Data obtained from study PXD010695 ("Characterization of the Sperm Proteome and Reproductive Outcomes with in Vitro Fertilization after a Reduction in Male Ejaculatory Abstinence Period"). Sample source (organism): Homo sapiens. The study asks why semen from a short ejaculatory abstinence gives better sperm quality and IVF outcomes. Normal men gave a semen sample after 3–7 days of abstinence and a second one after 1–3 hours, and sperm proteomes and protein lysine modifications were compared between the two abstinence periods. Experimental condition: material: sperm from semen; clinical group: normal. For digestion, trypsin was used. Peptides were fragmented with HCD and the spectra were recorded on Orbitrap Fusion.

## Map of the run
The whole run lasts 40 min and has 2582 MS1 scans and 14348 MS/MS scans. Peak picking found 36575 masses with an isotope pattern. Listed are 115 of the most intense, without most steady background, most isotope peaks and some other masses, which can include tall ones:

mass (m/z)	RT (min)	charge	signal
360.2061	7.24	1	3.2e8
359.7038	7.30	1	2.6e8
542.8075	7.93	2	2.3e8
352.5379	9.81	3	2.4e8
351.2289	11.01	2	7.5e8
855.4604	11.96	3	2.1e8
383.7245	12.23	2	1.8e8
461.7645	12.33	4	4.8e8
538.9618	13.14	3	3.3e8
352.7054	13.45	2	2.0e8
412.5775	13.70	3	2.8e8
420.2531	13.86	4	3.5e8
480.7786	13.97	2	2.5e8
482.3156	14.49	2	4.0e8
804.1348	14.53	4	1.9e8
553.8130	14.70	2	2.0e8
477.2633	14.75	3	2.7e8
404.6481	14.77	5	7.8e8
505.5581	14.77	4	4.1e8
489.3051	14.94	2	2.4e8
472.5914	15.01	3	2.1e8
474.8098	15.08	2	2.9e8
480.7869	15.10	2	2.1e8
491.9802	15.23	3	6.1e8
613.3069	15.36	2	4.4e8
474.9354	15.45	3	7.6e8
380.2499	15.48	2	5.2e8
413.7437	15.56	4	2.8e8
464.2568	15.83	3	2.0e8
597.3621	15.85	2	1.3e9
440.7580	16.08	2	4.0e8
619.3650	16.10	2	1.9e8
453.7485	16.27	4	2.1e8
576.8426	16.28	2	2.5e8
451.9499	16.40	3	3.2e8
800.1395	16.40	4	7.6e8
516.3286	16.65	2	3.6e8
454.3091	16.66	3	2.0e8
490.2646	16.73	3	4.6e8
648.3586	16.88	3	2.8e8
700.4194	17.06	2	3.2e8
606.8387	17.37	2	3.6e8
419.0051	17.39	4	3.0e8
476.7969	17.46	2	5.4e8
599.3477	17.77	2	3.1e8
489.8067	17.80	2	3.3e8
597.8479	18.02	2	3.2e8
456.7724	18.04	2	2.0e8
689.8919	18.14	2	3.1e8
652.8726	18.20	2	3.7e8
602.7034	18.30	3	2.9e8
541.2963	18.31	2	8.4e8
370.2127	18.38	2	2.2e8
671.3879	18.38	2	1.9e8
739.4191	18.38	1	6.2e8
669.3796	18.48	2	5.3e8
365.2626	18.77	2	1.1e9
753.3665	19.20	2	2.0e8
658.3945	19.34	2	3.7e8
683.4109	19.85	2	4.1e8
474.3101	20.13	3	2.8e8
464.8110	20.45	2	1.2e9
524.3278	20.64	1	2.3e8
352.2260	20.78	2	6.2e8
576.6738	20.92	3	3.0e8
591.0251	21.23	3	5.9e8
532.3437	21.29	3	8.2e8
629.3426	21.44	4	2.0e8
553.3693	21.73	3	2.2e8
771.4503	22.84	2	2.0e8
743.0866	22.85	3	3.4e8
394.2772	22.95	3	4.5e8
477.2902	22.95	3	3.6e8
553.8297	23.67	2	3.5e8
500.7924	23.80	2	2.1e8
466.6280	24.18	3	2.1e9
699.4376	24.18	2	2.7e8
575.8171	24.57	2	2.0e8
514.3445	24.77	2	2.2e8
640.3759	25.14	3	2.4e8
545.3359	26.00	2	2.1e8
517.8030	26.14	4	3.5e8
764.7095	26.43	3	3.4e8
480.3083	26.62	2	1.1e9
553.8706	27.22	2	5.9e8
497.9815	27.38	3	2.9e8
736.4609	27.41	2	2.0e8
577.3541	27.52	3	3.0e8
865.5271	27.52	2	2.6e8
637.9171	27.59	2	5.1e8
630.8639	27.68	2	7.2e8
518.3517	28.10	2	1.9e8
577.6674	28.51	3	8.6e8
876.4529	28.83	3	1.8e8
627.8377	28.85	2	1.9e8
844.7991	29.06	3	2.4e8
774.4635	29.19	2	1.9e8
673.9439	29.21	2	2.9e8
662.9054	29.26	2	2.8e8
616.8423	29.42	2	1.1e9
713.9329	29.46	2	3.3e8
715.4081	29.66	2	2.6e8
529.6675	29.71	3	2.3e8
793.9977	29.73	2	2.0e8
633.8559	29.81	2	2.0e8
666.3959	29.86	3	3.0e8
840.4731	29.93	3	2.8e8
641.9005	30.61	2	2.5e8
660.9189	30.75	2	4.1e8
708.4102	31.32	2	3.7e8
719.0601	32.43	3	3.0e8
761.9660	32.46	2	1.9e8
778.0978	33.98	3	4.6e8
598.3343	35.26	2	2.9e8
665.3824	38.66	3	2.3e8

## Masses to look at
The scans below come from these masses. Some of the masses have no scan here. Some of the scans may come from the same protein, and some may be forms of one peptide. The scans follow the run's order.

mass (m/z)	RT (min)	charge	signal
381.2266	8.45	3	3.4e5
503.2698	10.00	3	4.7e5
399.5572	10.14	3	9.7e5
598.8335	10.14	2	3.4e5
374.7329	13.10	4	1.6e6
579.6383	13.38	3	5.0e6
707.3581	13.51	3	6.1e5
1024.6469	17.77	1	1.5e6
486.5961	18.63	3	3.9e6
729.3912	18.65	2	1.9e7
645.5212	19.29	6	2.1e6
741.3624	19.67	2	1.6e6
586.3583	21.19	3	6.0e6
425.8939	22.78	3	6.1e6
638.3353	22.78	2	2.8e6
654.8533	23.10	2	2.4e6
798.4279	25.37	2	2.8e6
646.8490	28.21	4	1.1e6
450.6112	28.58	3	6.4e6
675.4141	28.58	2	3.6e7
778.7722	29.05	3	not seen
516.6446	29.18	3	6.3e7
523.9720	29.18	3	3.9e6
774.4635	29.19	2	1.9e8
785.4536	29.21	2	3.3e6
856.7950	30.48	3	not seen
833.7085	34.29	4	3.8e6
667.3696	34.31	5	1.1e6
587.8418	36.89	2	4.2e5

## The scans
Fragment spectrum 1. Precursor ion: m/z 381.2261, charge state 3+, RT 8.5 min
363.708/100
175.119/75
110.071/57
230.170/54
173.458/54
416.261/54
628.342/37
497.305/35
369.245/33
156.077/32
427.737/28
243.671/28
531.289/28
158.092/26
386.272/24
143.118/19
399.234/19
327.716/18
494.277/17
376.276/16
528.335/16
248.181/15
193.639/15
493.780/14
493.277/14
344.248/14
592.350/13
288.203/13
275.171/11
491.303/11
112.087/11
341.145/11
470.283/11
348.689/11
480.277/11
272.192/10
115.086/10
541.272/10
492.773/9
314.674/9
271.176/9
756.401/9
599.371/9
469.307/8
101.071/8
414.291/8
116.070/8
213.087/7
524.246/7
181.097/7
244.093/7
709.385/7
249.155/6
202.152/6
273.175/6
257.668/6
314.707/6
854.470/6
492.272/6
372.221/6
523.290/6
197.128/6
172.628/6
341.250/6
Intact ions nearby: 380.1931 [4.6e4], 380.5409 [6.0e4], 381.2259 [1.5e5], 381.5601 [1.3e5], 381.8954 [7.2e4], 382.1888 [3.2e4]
First choice: [TMT6plex]-RQPDQIR (confidence 0.99)
Protein: Testis-expressed protein 54 (TEX54, A0A1B0GVG6)
Interpreted peaks: 175.12 = y1; 288.20 = y2; 416.26 = y3; 531.29 = y4; 628.34 = y5; 314.67 = y5^2; 756.40 = y6; 386.27 = b1; 193.64 = b1^2; 257.67 = b2^2; 363.71 = b4^2; 854.47 = b5; 427.74 = b5^2; 158.09 = y1-NH3; 271.18 = y2-NH3; 399.23 = y3-NH3; 497.31 = b2-NH3; 249.16 = b2-NH3^2; 709.39 = b4-NH3; 213.09 = PD internal; 244.09 = DQ internal; 341.15 = QPD internal; 101.07 = immonium Q; 112.09 = immonium R-NH3; 230.17 = intact tag

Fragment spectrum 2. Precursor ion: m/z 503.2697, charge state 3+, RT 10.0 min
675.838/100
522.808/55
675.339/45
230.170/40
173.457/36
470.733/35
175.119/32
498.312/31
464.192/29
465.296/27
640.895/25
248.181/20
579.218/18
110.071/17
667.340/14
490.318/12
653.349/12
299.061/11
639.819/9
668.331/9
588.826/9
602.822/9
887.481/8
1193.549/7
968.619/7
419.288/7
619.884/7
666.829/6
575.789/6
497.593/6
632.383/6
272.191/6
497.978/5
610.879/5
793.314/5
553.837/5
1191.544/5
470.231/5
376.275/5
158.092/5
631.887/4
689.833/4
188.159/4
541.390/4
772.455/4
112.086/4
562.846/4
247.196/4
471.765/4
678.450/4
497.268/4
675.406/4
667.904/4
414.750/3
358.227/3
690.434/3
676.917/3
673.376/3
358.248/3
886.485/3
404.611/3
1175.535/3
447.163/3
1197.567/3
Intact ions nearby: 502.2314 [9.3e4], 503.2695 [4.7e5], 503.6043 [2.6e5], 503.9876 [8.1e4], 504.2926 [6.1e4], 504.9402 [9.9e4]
First choice: [TMT6plex]-QK[TMT6plex]VDDC[Carbamidomethyl]ER (confidence 0.99)
Protein: Rab GTPase-activating protein 1 (RABGAP1, Q9Y3P9)
Interpreted peaks: 175.12 = y1; 464.19 = y3; 579.22 = y4; 793.31 = y6; 575.79 = y7^2; 358.23 = b1; 358.25 = b2^2; 465.30 = b4^2; 522.81 = b5^2; 602.82 = b6^2; 667.34 = b7^2; 158.09 = y1-NH3; 447.16 = y3-NH3; 497.27 = precursor-H2O^3; 497.59 = precursor-NH3^3; 112.09 = immonium R-NH3; 230.17 = intact tag

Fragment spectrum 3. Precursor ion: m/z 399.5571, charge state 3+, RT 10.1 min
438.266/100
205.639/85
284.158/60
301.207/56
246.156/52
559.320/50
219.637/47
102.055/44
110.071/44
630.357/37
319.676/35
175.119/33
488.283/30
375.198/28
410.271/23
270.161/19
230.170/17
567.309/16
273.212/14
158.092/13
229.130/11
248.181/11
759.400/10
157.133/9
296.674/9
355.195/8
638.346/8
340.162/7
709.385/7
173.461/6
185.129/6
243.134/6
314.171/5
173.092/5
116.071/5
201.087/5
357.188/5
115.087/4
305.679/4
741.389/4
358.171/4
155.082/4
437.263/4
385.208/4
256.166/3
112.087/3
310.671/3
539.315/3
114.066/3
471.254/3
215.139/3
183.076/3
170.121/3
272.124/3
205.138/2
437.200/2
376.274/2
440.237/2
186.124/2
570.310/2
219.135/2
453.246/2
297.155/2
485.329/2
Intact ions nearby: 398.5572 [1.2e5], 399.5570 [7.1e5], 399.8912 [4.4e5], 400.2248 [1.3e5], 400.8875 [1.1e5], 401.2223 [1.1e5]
First choice: [TMT6plex]-AHEAALEAR (confidence 0.99)
Protein: ELKS/Rab6-interacting/CAST family member 1 (ERC1, Q8IUD2)
Interpreted peaks: 175.12 = y1; 246.16 = y2; 375.20 = y3; 488.28 = y4; 559.32 = y5; 630.36 = y6; 759.40 = y7; 301.21 = b1; 438.27 = b2; 219.64 = b2^2; 567.31 = b3; 284.16 = b3^2; 638.35 = b4; 319.68 = b4^2; 709.39 = b5; 355.20 = b5^2; 158.09 = y1-NH3; 229.13 = y2-NH3; 357.19 = y3-H2O; 358.17 = y3-NH3; 471.25 = y4-NH3; 741.39 = y7-H2O; 310.67 = b4-H2O^2; 273.21 = a1; 410.27 = a2; 539.32 = a3; 157.13 = AL-CO internal; 173.09 = EA-CO internal; 183.08 = EA-H2O internal; 185.13 = AL internal; 201.09 = EA internal; 215.14 = LE-CO internal; 243.13 = LE internal; 256.17 = AAL internal; 272.12 = EAA internal; 314.17 = ALE internal; 385.21 = EAAL internal; 102.06 = immonium E; 110.07 = immonium H; 112.09 = immonium R-NH3; 230.17 = intact tag

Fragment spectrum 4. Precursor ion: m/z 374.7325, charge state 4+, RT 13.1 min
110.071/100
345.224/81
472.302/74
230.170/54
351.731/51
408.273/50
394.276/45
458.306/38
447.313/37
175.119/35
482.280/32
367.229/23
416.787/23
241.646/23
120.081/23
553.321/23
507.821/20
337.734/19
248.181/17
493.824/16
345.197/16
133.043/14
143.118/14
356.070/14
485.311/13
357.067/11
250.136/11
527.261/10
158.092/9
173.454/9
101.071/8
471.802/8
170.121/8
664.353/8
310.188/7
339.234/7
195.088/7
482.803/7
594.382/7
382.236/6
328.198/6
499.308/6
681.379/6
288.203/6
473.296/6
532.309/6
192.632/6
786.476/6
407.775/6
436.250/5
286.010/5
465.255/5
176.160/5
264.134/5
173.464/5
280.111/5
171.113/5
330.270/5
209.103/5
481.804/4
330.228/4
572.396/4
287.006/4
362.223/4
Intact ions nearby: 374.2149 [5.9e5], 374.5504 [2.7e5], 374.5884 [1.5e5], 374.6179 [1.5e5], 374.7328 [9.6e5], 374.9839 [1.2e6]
First choice: [TMT6plex]-DK[TMT6plex]LQAHGIR (confidence 0.99)
Protein: Uridine 5'-monophosphate synthase (UMPS, P11172)
Interpreted peaks: 175.12 = y1; 288.20 = y2; 345.22 = y3; 482.28 = y4; 241.65 = y4^2; 553.32 = y5; 681.38 = y6; 345.20 = b1; 351.73 = b2^2; 408.27 = b3^2; 472.30 = b4^2; 507.82 = b5^2; 158.09 = y1-NH3; 328.20 = y3-NH3; 465.26 = y4-NH3; 664.35 = y6-NH3; 499.31 = b5-NH3^2; 143.12 = GI-CO internal; 171.11 = GI internal; 195.09 = HG internal; 209.10 = AH internal; 101.07 = immonium Q; 110.07 = immonium H; 230.17 = intact tag

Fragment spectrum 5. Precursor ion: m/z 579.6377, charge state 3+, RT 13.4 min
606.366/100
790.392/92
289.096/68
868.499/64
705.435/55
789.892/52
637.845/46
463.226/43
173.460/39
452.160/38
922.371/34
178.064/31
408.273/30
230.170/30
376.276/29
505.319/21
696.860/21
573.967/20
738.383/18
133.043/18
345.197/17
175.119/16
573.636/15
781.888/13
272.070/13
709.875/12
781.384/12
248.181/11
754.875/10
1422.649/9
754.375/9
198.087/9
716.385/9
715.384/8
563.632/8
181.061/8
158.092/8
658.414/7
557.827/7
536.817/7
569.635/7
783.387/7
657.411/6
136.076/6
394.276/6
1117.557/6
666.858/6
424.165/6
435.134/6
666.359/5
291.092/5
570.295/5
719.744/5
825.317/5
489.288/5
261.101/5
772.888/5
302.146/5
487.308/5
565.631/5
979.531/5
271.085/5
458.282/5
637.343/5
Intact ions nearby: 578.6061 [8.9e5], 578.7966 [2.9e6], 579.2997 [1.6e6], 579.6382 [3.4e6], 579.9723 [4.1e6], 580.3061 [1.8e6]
First choice: [TMT6plex]-DLK[TMT6plex]PC[Carbamidomethyl]SDGSGSR (confidence 0.99)
Protein: Synaptotagmin-7 (SYT7, O43581)
Interpreted peaks: 175.12 = y1; 463.23 = y5; 825.32 = y8; 922.37 = y9; 696.86 = y11^2; 345.20 = b1; 458.28 = b2; 408.27 = b3^2; 536.82 = b5^2; 637.85 = b7^2; 666.36 = b8^2; 709.88 = b9^2; 738.38 = b10^2; 158.09 = y1-NH3; 302.15 = y3-NH3; 772.89 = b11-H2O^2; 573.64 = precursor-H2O^3; 573.97 = precursor-NH3^3; 133.04 = immonium C(cam); 230.17 = intact tag; 666.86 = b8^2 13C

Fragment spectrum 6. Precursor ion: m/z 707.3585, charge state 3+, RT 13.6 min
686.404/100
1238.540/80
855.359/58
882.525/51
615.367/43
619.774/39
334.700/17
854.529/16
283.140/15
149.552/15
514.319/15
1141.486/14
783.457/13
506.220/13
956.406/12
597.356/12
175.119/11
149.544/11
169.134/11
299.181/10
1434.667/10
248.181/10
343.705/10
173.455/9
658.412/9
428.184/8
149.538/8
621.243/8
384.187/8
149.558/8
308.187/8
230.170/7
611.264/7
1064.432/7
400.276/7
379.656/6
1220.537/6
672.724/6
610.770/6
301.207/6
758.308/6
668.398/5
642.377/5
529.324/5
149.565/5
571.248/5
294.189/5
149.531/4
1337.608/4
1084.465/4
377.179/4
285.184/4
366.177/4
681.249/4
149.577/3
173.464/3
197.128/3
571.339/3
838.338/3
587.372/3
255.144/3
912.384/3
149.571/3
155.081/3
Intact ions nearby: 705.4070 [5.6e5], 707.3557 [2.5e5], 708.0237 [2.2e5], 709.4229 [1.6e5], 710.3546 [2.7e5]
First choice: [TMT6plex]-AVNTAPVPGQTPHDESDR (confidence 0.99)
Protein: Synaptotagmin-7 (SYT7, O43581)
Interpreted peaks: 175.12 = y1; 377.18 = y3; 506.22 = y4; 621.24 = y5; 758.31 = y6; 379.66 = y6^2; 855.36 = y7; 428.18 = y7^2; 956.41 = y8; 1084.47 = y9; 1141.49 = y10; 571.25 = y10^2; 1238.54 = y11; 619.77 = y11^2; 1337.61 = y12; 1434.67 = y13; 301.21 = b1; 400.28 = b2; 514.32 = b3; 615.37 = b4; 686.40 = b5; 783.46 = b6; 882.53 = b7; 838.34 = y7-NH3; 1220.54 = y11-H2O; 610.77 = y11-H2O^2; 611.26 = y11-NH3^2; 597.36 = b4-H2O; 668.40 = b5-H2O; 587.37 = a4; 658.41 = a5; 854.53 = a7; 155.08 = PG internal; 169.13 = PV-CO internal; 197.13 = PV internal; 283.14 = PGQ internal; 384.19 = NTAP internal; 681.25 = PHDESD internal; 230.17 = intact tag

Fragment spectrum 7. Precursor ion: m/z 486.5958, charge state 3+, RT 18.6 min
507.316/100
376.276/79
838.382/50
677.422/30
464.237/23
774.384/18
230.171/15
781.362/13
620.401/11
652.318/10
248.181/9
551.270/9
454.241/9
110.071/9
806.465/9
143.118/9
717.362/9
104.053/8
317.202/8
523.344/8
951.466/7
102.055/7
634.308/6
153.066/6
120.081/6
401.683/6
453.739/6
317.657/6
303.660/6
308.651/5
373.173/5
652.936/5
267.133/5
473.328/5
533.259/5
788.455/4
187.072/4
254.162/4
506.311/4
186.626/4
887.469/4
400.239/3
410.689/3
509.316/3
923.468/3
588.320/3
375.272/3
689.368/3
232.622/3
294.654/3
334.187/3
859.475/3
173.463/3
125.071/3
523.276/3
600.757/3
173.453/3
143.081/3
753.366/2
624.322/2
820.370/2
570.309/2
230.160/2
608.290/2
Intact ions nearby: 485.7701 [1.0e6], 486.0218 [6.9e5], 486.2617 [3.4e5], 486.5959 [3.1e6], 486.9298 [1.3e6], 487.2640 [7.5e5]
First choice: [TMT6plex]-SM[Oxidation]STEGLMK[TMT6plex] (confidence 0.99)
Protein: Citrate synthase, mitochondrial (CS, O75390)
Interpreted peaks: 376.28 = y1; 507.32 = y2; 254.16 = y2^2; 620.40 = y3; 677.42 = y4; 806.47 = y5; 317.20 = b1; 464.24 = b2; 551.27 = b3; 652.32 = b4; 781.36 = b5; 838.38 = b6; 951.47 = b7; 788.46 = y5-H2O; 400.24 = b2-CH4SO; 533.26 = b3-H2O; 588.32 = b4-CH4SO; 634.31 = b4-H2O; 717.36 = b5-CH4SO; 774.38 = b6-CH4SO; 820.37 = b6-H2O; 887.47 = b7-CH4SO; 523.28 = a3; 624.32 = a4; 753.37 = a5; 923.47 = a7; 187.07 = EG internal; 102.06 = immonium E; 104.05 = immonium M; 230.17 = intact tag

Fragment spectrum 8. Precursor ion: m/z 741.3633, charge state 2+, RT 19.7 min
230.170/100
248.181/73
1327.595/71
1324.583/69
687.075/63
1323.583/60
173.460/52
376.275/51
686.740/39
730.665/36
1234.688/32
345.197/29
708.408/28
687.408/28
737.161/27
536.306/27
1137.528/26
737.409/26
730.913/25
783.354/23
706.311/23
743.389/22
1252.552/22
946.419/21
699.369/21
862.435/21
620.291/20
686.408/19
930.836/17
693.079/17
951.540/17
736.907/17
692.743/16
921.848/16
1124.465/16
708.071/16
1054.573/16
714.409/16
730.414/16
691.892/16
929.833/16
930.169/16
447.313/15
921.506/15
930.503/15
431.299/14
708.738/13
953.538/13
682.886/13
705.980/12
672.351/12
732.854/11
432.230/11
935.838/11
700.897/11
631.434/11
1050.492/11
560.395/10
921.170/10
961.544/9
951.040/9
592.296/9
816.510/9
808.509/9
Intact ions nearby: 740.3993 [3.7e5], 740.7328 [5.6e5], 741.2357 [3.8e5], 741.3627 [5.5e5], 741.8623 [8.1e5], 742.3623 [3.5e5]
First choice: [TMT6plex]-DSGMYYC[Carbamidomethyl]K[TMT6plex] (confidence 0.99)
Protein: Semaphorin-3D (SEMA3D, O95025)
Interpreted peaks: 376.28 = y1; 536.31 = y2; 699.37 = y3; 862.44 = y4; 1050.49 = y6; 1137.53 = y7; 345.20 = b1; 432.23 = b2; 620.29 = b4; 783.35 = b5; 946.42 = b6; 592.30 = a4; 732.85 = precursor-NH3^2; 230.17 = intact tag

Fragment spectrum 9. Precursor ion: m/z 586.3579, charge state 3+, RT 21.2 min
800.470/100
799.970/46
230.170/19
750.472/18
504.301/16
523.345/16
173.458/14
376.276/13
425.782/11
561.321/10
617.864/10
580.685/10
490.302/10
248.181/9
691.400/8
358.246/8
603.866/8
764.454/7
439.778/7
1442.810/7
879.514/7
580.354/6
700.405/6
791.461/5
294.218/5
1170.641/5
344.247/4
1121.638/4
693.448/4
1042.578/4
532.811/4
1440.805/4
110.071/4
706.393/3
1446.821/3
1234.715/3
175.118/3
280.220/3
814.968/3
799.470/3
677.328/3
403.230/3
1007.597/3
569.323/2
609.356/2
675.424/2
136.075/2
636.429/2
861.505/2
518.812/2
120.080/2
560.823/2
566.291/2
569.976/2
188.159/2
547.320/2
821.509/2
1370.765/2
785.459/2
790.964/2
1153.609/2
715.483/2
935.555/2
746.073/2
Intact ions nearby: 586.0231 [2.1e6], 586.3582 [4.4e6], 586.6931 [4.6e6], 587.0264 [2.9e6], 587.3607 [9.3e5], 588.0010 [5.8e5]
First choice: [TMT6plex]-K[TMT6plex]QYEGGIFK[TMT6plex] (confidence 0.99)
Protein: Uridine 5'-monophosphate synthase (UMPS, P11172)
Interpreted peaks: 376.28 = y1; 523.35 = y2; 636.43 = y3; 693.45 = y4; 750.47 = y5; 879.51 = y6; 1042.58 = y7; 1170.64 = y8; 294.22 = b1^2; 715.48 = b2; 358.25 = b2^2; 439.78 = b3^2; 1007.60 = b4; 504.30 = b4^2; 532.81 = b5^2; 1121.64 = b6; 561.32 = b6^2; 1234.72 = b7; 617.86 = b7^2; 691.40 = b8^2; 861.51 = y6-H2O; 1153.61 = y8-NH3; 609.36 = b7-NH3^2; 580.35 = precursor-H2O^3; 580.69 = precursor-NH3^3; 120.08 = immonium F; 136.08 = immonium Y; 230.17 = intact tag

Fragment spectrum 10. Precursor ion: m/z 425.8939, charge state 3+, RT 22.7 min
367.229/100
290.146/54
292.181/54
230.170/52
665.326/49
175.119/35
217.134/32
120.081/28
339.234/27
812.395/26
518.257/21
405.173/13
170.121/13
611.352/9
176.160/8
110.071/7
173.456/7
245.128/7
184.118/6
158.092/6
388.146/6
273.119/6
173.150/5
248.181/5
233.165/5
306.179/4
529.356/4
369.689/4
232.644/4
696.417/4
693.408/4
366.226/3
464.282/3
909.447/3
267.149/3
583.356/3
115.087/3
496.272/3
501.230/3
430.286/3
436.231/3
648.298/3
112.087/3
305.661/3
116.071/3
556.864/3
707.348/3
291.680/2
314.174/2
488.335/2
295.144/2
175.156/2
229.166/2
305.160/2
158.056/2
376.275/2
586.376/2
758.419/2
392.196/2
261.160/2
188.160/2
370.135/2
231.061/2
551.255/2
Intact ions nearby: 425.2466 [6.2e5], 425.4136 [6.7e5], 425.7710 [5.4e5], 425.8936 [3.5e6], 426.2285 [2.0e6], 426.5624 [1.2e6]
First choice: [TMT6plex]-HPFFLDDR (confidence 0.99)
Protein: Acid ceramidase (ASAH1, Q13510)
Interpreted peaks: 175.12 = y1; 290.15 = y2; 405.17 = y3; 518.26 = y4; 665.33 = y5; 812.40 = y6; 909.45 = y7; 367.23 = b1; 184.12 = b1^2; 464.28 = b2; 232.64 = b2^2; 611.35 = b3; 306.18 = b3^2; 758.42 = b4; 158.09 = y1-NH3; 273.12 = y2-NH3; 388.15 = y3-NH3; 501.23 = y4-NH3; 648.30 = y5-NH3; 339.23 = a1; 583.36 = a3; 217.13 = PF-CO internal; 231.06 = DD internal; 233.17 = FL-CO internal; 245.13 = PF internal; 261.16 = FL internal; 267.15 = FF-CO internal; 295.14 = FF internal; 392.20 = PFF internal; 110.07 = immonium H; 112.09 = immonium R-NH3; 120.08 = immonium F; 230.17 = intact tag

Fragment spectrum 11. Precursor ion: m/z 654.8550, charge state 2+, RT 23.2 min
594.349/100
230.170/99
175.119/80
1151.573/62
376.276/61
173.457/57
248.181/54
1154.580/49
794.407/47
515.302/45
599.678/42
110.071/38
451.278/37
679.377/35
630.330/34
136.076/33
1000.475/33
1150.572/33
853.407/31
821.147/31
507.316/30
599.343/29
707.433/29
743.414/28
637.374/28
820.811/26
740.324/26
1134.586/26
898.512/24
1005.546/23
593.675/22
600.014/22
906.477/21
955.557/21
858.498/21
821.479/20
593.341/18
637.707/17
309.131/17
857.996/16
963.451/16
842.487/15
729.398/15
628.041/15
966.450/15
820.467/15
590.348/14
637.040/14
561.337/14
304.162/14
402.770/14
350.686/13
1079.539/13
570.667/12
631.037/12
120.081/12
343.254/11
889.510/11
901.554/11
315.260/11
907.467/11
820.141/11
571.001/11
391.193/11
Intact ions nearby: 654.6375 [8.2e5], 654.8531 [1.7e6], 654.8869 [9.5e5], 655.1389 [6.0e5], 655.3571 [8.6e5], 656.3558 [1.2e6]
First choice: [TMT6plex]-LEQELYER (confidence 0.40); [TMT6plex]-ELQELYER (confidence 0.35)
Interpreted peaks under the best match: 175.12 = y1; 304.16 = y2; 966.45 = y7; 343.25 = b1; 729.40 = b4; 842.49 = b5; 1005.55 = b6; 1134.59 = b7; 315.26 = a1; 136.08 = immonium Y; 230.17 = intact tag

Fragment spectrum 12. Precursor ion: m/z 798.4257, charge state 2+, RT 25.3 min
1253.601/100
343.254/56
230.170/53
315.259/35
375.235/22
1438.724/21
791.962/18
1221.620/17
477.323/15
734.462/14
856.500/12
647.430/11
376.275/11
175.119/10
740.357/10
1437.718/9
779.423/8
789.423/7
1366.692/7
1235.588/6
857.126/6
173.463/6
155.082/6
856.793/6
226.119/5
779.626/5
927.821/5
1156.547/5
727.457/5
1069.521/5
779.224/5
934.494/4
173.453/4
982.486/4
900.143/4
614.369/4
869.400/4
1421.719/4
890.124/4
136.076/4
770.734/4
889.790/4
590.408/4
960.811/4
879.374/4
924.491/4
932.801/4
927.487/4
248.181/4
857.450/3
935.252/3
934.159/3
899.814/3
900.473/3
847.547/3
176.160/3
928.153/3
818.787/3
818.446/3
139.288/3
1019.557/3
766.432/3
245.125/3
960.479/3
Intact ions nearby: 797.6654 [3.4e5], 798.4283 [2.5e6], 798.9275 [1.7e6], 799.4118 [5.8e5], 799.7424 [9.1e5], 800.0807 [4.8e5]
First choice: [TMT6plex]-LPSSIEYSDLSR (confidence 0.99)
Protein: Ubiquitin-protein ligase E3C (UBE3C, Q15386)
Interpreted peaks: 175.12 = y1; 375.24 = y3; 740.36 = y6; 869.40 = y7; 982.49 = y8; 1069.52 = y9; 1156.55 = y10; 1253.60 = y11; 343.25 = b1; 614.37 = b4; 727.46 = b5; 856.50 = b6; 1019.56 = b7; 1221.62 = b9; 245.13 = y2-NH3; 1235.59 = y11-H2O; 315.26 = a1; 789.42 = precursor-H2O^2; 136.08 = immonium Y; 230.17 = intact tag

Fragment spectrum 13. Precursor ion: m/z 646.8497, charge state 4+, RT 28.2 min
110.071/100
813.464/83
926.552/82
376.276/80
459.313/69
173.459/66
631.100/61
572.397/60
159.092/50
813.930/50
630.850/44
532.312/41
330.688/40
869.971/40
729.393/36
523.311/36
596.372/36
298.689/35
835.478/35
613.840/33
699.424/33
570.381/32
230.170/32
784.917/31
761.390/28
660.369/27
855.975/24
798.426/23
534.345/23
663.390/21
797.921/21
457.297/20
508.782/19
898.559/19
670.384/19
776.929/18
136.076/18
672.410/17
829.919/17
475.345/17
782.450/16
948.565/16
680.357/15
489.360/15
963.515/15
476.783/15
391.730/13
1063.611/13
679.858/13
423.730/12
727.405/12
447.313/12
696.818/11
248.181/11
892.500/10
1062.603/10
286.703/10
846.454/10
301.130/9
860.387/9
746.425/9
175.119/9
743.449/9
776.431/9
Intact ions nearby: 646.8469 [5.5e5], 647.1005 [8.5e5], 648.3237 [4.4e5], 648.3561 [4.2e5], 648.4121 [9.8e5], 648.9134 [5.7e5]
First choice: [TMT6plex]-GIGIENIHYLNDGLWHM[Oxidation]K[TMT6plex] (confidence 0.99)
Protein: Malignant T-cell-amplified sequence 1 (MCTS1, Q9ULC4) (or a close relative)
Interpreted peaks: 376.28 = y1; 523.31 = y2; 660.37 = y3; 330.69 = y3^2; 846.45 = y4; 423.73 = y4^2; 508.78 = y6^2; 679.86 = y9^2; 761.39 = y10^2; 829.92 = y11^2; 457.30 = b3; 570.38 = b4; 699.42 = b5; 813.46 = b6; 926.55 = b7; 1063.61 = b8; 532.31 = b8^2; 613.84 = b9^2; 670.38 = b10^2; 727.41 = b11^2; 784.92 = b12^2; 869.97 = b14^2; 459.31 = y2-CH4SO; 596.37 = y3-CH4SO; 298.69 = y3-CH4SO^2; 782.45 = y4-CH4SO; 391.73 = y4-CH4SO^2; 476.78 = y6-CH4SO^2; 729.39 = y10-CH4SO^2; 797.92 = y11-CH4SO^2; 898.56 = a7; 630.85 = precursor-CH4SO^4; 301.13 = HY internal; 110.07 = immonium H; 136.08 = immonium Y; 159.09 = immonium W; 230.17 = intact tag; 631.10 = precursor-CH4SO^4 13C; 680.36 = y9^2 13C; 798.43 = y11-CH4SO^2 13C

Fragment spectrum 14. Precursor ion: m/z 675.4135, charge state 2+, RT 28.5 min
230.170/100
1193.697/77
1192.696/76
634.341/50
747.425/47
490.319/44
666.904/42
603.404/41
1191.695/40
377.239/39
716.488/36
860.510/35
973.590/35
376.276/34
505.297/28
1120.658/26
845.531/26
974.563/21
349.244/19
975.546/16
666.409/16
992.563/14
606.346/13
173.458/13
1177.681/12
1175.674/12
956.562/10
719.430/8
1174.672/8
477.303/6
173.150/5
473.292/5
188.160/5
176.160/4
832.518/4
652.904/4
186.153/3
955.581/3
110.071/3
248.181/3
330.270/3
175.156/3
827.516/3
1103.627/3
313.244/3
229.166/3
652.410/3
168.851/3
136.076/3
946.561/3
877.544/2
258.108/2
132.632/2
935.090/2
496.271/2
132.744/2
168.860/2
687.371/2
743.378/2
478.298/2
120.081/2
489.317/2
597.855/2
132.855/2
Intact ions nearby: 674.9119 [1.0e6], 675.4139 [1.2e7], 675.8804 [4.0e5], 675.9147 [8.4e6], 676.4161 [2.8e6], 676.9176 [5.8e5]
First choice: [TMT6plex]-FQELLNK[TMT6plex] (confidence 0.99)
Protein: T-complex protein 11 homolog (TCP11, Q8WWU5)
Interpreted peaks: 376.28 = y1; 490.32 = y2; 603.40 = y3; 716.49 = y4; 845.53 = y5; 973.59 = y6; 377.24 = b1; 505.30 = b2; 634.34 = b3; 747.43 = b4; 860.51 = b5; 473.29 = y2-NH3; 827.52 = y5-H2O; 955.58 = y6-H2O; 956.56 = y6-NH3; 349.24 = a1; 477.30 = a2; 606.35 = a3; 719.43 = a4; 832.52 = a5; 666.41 = precursor-H2O^2; 666.90 = precursor-NH3^2; 258.11 = QE internal; 120.08 = immonium F; 230.17 = intact tag

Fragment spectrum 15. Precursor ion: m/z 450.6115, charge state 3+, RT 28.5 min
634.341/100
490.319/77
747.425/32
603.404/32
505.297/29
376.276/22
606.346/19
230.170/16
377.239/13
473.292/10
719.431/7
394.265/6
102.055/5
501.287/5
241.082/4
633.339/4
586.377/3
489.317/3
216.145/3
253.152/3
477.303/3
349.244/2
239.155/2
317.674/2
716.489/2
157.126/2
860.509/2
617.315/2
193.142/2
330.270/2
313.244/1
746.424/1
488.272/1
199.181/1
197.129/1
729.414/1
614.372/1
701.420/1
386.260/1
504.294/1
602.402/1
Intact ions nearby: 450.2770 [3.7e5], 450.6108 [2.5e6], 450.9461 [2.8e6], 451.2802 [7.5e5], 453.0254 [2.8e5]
Same neutral mass as scan 14, in a different charge state and at about the same time. Recurring here: scan 14's b2, b3, b4, b5, y1, y2, y3 and y4.
First choice: [TMT6plex]-FQELLNK[TMT6plex] (confidence 0.99)
Protein: T-complex protein 11 homolog (TCP11, Q8WWU5)
Interpreted peaks: 376.28 = y1; 490.32 = y2; 603.40 = y3; 716.49 = y4; 377.24 = b1; 505.30 = b2; 634.34 = b3; 747.43 = b4; 860.51 = b5; 473.29 = y2-NH3; 586.38 = y3-NH3; 488.27 = b2-NH3; 617.32 = b3-NH3; 729.41 = b4-H2O; 349.24 = a1; 477.30 = a2; 606.35 = a3; 719.43 = a4; 102.06 = immonium E; 230.17 = intact tag

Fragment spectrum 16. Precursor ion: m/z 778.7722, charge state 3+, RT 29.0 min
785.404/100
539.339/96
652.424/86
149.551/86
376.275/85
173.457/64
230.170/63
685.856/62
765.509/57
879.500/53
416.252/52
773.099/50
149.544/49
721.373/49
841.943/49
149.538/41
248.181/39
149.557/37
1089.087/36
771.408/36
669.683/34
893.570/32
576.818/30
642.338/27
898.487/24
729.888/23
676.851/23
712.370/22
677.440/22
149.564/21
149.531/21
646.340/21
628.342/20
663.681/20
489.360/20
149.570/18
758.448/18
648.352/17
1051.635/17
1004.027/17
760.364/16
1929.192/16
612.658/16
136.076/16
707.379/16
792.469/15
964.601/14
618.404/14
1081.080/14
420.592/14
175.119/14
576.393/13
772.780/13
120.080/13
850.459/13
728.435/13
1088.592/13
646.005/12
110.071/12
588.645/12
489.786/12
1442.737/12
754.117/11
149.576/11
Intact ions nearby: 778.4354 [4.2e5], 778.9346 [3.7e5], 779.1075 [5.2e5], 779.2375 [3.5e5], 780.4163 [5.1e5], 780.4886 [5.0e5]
First choice: [TMT6plex]-K[TMT6plex]EDFSSMSAQLLYK[TMT6plex] (confidence 0.99)
Protein: Rabankyrin-5 (ANKFY1, Q9P2R3)
Interpreted peaks: 376.28 = y1; 539.34 = y2; 652.42 = y3; 765.51 = y4; 893.57 = y5; 964.60 = y6; 1051.64 = y7; 416.25 = b3^2; 489.79 = b4^2; 576.82 = b6^2; 642.34 = b7^2; 685.86 = b8^2; 721.37 = b9^2; 785.40 = b10^2; 841.94 = b11^2; 898.49 = b12^2; 676.85 = b8-H2O^2; 712.37 = b9-H2O^2; 773.10 = precursor-NH3^3; 120.08 = immonium F; 136.08 = immonium Y; 230.17 = intact tag

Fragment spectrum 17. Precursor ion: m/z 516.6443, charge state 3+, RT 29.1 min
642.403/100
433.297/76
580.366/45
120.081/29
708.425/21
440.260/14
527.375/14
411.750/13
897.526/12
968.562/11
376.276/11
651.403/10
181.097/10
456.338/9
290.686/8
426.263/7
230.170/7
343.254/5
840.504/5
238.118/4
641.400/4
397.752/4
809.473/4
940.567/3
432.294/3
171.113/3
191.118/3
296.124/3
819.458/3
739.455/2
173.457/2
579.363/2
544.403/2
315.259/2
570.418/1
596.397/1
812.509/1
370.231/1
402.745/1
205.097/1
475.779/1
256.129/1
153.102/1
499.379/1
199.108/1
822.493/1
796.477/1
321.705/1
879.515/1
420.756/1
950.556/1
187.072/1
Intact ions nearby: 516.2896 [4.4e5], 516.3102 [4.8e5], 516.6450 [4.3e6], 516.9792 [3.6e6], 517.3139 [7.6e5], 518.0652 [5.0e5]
First choice: [TMT6plex]-LLADPTGAFGK[TMT6plex] (confidence 0.99)
Protein: Peroxiredoxin-5, mitochondrial (PRDX5, P30044)
Interpreted peaks: 376.28 = y1; 433.30 = y2; 580.37 = y3; 290.69 = y3^2; 651.40 = y4; 708.43 = y5; 809.47 = y6; 343.25 = b1; 456.34 = b2; 527.38 = b3; 642.40 = b4; 739.46 = b5; 840.50 = b6; 897.53 = b7; 968.56 = b8; 822.49 = b6-H2O; 879.52 = b7-H2O; 950.56 = b8-H2O; 315.26 = a1; 499.38 = a3; 812.51 = a6; 940.57 = a8; 171.11 = PT-CO internal; 181.10 = PT-H2O internal; 187.07 = AD internal; 199.11 = PT internal; 205.10 = FG internal; 238.12 = PTG-H2O internal; 256.13 = PTG internal; 120.08 = immonium F; 230.17 = intact tag

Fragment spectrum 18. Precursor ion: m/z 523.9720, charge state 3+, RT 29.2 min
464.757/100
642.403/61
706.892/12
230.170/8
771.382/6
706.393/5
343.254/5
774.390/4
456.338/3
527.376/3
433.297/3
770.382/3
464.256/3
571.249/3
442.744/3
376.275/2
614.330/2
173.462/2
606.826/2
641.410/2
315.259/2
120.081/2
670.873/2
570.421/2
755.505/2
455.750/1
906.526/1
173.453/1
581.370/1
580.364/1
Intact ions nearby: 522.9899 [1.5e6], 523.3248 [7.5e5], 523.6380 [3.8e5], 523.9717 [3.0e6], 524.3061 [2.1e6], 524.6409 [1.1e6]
First choice: [TMT6plex]-LLADPTGAFGK[TMT6plex] + a sodium ion in place of a proton (+21.982 Da) (site open) (confidence 0.40)
Protein: Peroxiredoxin-5, mitochondrial (PRDX5, P30044), if the peptide is right
Interpreted peaks: 376.28 = y1; 433.30 = y2; 580.36 = y3; 906.53 = y7; 614.33 = y10^2; 343.25 = b1; 456.34 = b2; 527.38 = b3; 315.26 = a1; 120.08 = immonium F; 230.17 = intact tag

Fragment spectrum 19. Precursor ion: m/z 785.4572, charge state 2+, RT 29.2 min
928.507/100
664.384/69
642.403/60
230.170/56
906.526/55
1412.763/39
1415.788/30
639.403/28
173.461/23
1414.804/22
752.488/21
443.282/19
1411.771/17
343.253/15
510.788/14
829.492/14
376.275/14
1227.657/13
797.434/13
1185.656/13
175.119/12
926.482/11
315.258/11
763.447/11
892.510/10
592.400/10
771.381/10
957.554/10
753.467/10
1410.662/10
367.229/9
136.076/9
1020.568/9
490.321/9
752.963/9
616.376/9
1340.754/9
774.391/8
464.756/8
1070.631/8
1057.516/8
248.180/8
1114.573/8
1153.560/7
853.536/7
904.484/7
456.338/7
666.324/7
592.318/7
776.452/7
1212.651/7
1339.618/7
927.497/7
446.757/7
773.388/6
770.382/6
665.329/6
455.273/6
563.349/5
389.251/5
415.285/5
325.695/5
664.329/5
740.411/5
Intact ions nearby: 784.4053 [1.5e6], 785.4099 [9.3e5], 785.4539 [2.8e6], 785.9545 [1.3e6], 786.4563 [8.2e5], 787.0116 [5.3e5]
First choice: no reliable match

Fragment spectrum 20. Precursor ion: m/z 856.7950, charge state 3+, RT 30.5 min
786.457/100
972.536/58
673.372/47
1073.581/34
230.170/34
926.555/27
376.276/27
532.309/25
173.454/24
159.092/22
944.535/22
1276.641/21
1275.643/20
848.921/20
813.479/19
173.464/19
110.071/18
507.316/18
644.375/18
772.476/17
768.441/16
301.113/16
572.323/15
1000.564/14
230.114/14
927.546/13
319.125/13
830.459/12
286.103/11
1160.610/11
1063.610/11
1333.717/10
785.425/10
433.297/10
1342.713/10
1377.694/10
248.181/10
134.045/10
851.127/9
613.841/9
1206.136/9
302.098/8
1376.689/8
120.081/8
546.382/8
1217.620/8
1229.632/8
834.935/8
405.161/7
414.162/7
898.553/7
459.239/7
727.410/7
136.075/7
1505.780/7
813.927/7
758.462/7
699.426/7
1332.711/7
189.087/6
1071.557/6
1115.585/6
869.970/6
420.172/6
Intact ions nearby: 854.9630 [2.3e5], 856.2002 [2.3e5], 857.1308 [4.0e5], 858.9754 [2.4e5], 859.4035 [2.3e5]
Relative to scan 13, the neutral mass is about 16.01 Da lighter. Recurring here: that scan's b5, b7, b8, b8^2, b9^2, b11^2, b14^2 and y1. Shifted by that mass: scan 13's y2 to 507.32, y3 to 644.38, y4 to 830.46.
First choice: [TMT6plex]-GIGIENIHYLNDGLWHMK[TMT6plex] (confidence 0.99)
Protein: Malignant T-cell-amplified sequence 1 (MCTS1, Q9ULC4) (or a close relative)
Interpreted peaks: 376.28 = y1; 507.32 = y2; 644.38 = y3; 830.46 = y4; 1000.56 = y6; 1115.59 = y7; 1229.63 = y8; 1342.71 = y9; 1505.78 = y10; 699.43 = b5; 926.56 = b7; 1063.61 = b8; 532.31 = b8^2; 613.84 = b9^2; 727.41 = b11^2; 869.97 = b14^2; 898.55 = a7; 851.13 = precursor-NH3^3; 110.07 = immonium H; 136.08 = immonium Y; 159.09 = immonium W; 230.17 = intact tag

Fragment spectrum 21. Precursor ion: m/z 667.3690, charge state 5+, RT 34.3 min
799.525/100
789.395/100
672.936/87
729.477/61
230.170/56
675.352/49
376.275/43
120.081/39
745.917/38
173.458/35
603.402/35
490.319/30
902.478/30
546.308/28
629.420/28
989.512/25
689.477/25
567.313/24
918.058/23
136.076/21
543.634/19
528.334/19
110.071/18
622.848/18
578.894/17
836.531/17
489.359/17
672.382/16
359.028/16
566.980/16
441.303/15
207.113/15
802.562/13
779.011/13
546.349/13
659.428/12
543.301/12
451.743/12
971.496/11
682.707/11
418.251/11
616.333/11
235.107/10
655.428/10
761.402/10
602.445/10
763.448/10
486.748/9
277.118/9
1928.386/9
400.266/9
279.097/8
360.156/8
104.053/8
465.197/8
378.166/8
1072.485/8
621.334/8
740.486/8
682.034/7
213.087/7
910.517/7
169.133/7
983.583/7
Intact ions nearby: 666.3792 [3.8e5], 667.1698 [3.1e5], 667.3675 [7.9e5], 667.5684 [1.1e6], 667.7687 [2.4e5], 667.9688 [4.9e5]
First choice: [TMT6plex]-TSQENISFETMYDVLSTK[TMT6plex]PVLNK[TMT6plex] with an M+1 precursor (confidence 0.99)
Protein: Acid ceramidase (ASAH1, Q13510)
Interpreted peaks: 376.28 = y1; 490.32 = y2; 603.40 = y3; 799.53 = y5; 400.27 = y5^2; 578.89 = y6^2; 629.42 = y7^2; 672.94 = y8^2; 729.48 = y9^2; 779.01 = y10^2; 836.53 = y11^2; 918.06 = y12^2; 983.58 = y13^2; 418.25 = b2; 546.31 = b3; 675.35 = b4; 789.40 = b5; 902.48 = b6; 989.51 = b7; 971.50 = b7-H2O; 761.40 = a5; 207.11 = SF-CO internal; 235.11 = SF internal; 277.12 = FE internal; 279.10 = YD internal; 360.16 = FET-H2O internal; 378.17 = FET internal; 465.20 = SFET internal; 528.33 = STK[TMT6plex]-H2O internal; 546.35 = STK[TMT6plex] internal; 659.43 = LSTK[TMT6plex] internal; 104.05 = immonium M; 120.08 = immonium F; 136.08 = immonium Y; 230.17 = intact tag

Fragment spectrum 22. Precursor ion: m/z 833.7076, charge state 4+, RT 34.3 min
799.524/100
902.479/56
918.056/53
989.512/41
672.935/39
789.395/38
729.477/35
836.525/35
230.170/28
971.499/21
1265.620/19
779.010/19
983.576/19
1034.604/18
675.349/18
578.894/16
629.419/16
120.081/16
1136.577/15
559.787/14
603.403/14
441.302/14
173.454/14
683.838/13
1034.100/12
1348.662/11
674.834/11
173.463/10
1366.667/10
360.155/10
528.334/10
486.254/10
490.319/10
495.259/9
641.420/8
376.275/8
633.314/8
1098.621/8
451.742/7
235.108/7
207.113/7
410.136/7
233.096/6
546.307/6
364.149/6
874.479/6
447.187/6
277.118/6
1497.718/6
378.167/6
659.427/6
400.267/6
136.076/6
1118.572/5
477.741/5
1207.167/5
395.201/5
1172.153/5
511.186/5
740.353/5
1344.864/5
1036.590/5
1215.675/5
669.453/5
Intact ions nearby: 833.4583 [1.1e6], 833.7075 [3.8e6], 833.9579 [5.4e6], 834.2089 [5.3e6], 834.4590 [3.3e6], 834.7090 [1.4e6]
First choice: [TMT6plex]-TSQENISFETMYDVLSTK[TMT6plex]PVLNK[TMT6plex] (confidence 0.99)
Protein: Acid ceramidase (ASAH1, Q13510)
Interpreted peaks: 376.28 = y1; 490.32 = y2; 603.40 = y3; 799.52 = y5; 400.27 = y5^2; 578.89 = y6^2; 629.42 = y7^2; 1344.86 = y8; 672.94 = y8^2; 729.48 = y9^2; 779.01 = y10^2; 836.53 = y11^2; 918.06 = y12^2; 983.58 = y13^2; 1034.10 = y14^2; 1098.62 = y15^2; 1172.15 = y16^2; 1215.68 = y17^2; 546.31 = b3; 675.35 = b4; 789.40 = b5; 902.48 = b6; 989.51 = b7; 1136.58 = b8; 1265.62 = b9; 1366.67 = b10; 1497.72 = b11; 1207.17 = y17-NH3^2; 971.50 = b7-H2O; 1118.57 = b8-H2O; 1348.66 = b10-H2O; 874.48 = a6; 207.11 = SF-CO internal; 233.10 = TM internal; 235.11 = SF internal; 277.12 = FE internal; 360.16 = FET-H2O internal; 364.15 = SFE internal; 378.17 = FET internal; 410.14 = MYD internal; 511.19 = TMYD internal; 659.43 = LSTK[TMT6plex] internal; 120.08 = immonium F; 136.08 = immonium Y; 230.17 = intact tag; 1034.60 = y14^2 13C

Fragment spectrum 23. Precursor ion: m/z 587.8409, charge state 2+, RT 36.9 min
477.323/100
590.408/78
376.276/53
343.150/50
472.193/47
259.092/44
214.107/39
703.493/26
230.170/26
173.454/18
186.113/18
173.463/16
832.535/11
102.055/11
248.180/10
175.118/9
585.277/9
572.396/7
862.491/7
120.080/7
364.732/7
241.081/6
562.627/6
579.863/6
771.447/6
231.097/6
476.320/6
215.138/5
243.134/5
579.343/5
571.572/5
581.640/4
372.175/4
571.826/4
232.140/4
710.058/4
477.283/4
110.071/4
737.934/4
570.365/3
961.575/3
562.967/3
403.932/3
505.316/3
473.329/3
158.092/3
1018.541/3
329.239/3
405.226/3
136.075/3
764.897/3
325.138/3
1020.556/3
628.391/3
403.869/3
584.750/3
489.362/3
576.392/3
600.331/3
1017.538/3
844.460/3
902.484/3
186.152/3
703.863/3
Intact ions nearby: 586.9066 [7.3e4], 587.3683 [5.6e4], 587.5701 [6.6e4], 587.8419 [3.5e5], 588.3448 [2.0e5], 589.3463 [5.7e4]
First choice: no confident match

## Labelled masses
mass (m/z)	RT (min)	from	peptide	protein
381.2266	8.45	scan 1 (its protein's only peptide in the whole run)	[TMT6plex]-RQPDQIR	TEX54 (rests on one peptide)
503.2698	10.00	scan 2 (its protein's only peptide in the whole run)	[TMT6plex]-QK[TMT6plex]VDDC[Carbamidomethyl]ER	RABGAP1 (rests on one peptide)
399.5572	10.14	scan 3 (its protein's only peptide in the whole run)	[TMT6plex]-AHEAALEAR	ERC1 (rests on one peptide)
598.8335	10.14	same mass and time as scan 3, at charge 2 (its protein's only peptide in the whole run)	[TMT6plex]-AHEAALEAR	ERC1 (rests on one peptide)
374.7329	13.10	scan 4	[TMT6plex]-DK[TMT6plex]LQAHGIR	UMPS
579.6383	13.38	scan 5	[TMT6plex]-DLK[TMT6plex]PC[Carbamidomethyl]SDGSGSR	SYT7
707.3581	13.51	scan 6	[TMT6plex]-AVNTAPVPGQTPHDESDR	SYT7
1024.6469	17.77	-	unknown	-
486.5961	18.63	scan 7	[TMT6plex]-SM[Oxidation]STEGLMK[TMT6plex]	CS
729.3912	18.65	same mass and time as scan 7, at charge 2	[TMT6plex]-SM[Oxidation]STEGLMK[TMT6plex]	CS
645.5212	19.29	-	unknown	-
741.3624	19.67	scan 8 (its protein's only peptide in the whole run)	[TMT6plex]-DSGMYYC[Carbamidomethyl]K[TMT6plex]	SEMA3D (rests on one peptide)
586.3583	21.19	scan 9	[TMT6plex]-K[TMT6plex]QYEGGIFK[TMT6plex]	UMPS
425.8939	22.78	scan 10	[TMT6plex]-HPFFLDDR	ASAH1
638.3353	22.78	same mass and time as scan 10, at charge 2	[TMT6plex]-HPFFLDDR	ASAH1
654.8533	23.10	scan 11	[TMT6plex]-LEQELYER (only a guess)	-
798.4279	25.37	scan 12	[TMT6plex]-LPSSIEYSDLSR	UBE3C
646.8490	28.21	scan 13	[TMT6plex]-GIGIENIHYLNDGLWHM[Oxidation]K[TMT6plex]	MCTS1 (or a close relative)
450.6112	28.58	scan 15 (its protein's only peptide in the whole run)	[TMT6plex]-FQELLNK[TMT6plex]	TCP11 (rests on one peptide)
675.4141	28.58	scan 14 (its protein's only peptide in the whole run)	[TMT6plex]-FQELLNK[TMT6plex]	TCP11 (rests on one peptide)
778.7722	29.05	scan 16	[TMT6plex]-K[TMT6plex]EDFSSMSAQLLYK[TMT6plex]	ANKFY1
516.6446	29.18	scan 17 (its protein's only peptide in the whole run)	[TMT6plex]-LLADPTGAFGK[TMT6plex]	PRDX5 (rests on one peptide)
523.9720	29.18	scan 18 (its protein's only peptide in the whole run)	[TMT6plex]-LLADPTGAFGK[TMT6plex] and a sodium ion in place of a proton (+21.982 Da), position not fixed by the fragments (only a guess)	PRDX5, if the peptide is right (rests on one peptide)
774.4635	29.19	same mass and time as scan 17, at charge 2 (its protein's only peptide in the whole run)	[TMT6plex]-LLADPTGAFGK[TMT6plex]	PRDX5 (rests on one peptide)
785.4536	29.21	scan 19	unknown	-
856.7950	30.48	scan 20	[TMT6plex]-GIGIENIHYLNDGLWHMK[TMT6plex]	MCTS1 (or a close relative)
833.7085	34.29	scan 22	[TMT6plex]-TSQENISFETMYDVLSTK[TMT6plex]PVLNK[TMT6plex]	ASAH1
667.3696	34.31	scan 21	[TMT6plex]-TSQENISFETMYDVLSTK[TMT6plex]PVLNK[TMT6plex] with an M+1 precursor	ASAH1
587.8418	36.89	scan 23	unknown	-

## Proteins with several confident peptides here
- Scans 4 and 9: 2 peptides of Uridine 5'-monophosphate synthase (UMPS, P11172). These scans cover residues 161-169 and 324-332 of its 480 residues.
- Scans 5 and 6: 2 peptides of Synaptotagmin-7 (SYT7, O43581). These scans cover residues 79-96 and 256-267 of its 403 residues.
- Scans 10, 21 and 22: 2 peptides of Acid ceramidase (ASAH1, Q13510). These scans cover residues 326-333 and 344-366 of its 395 residues.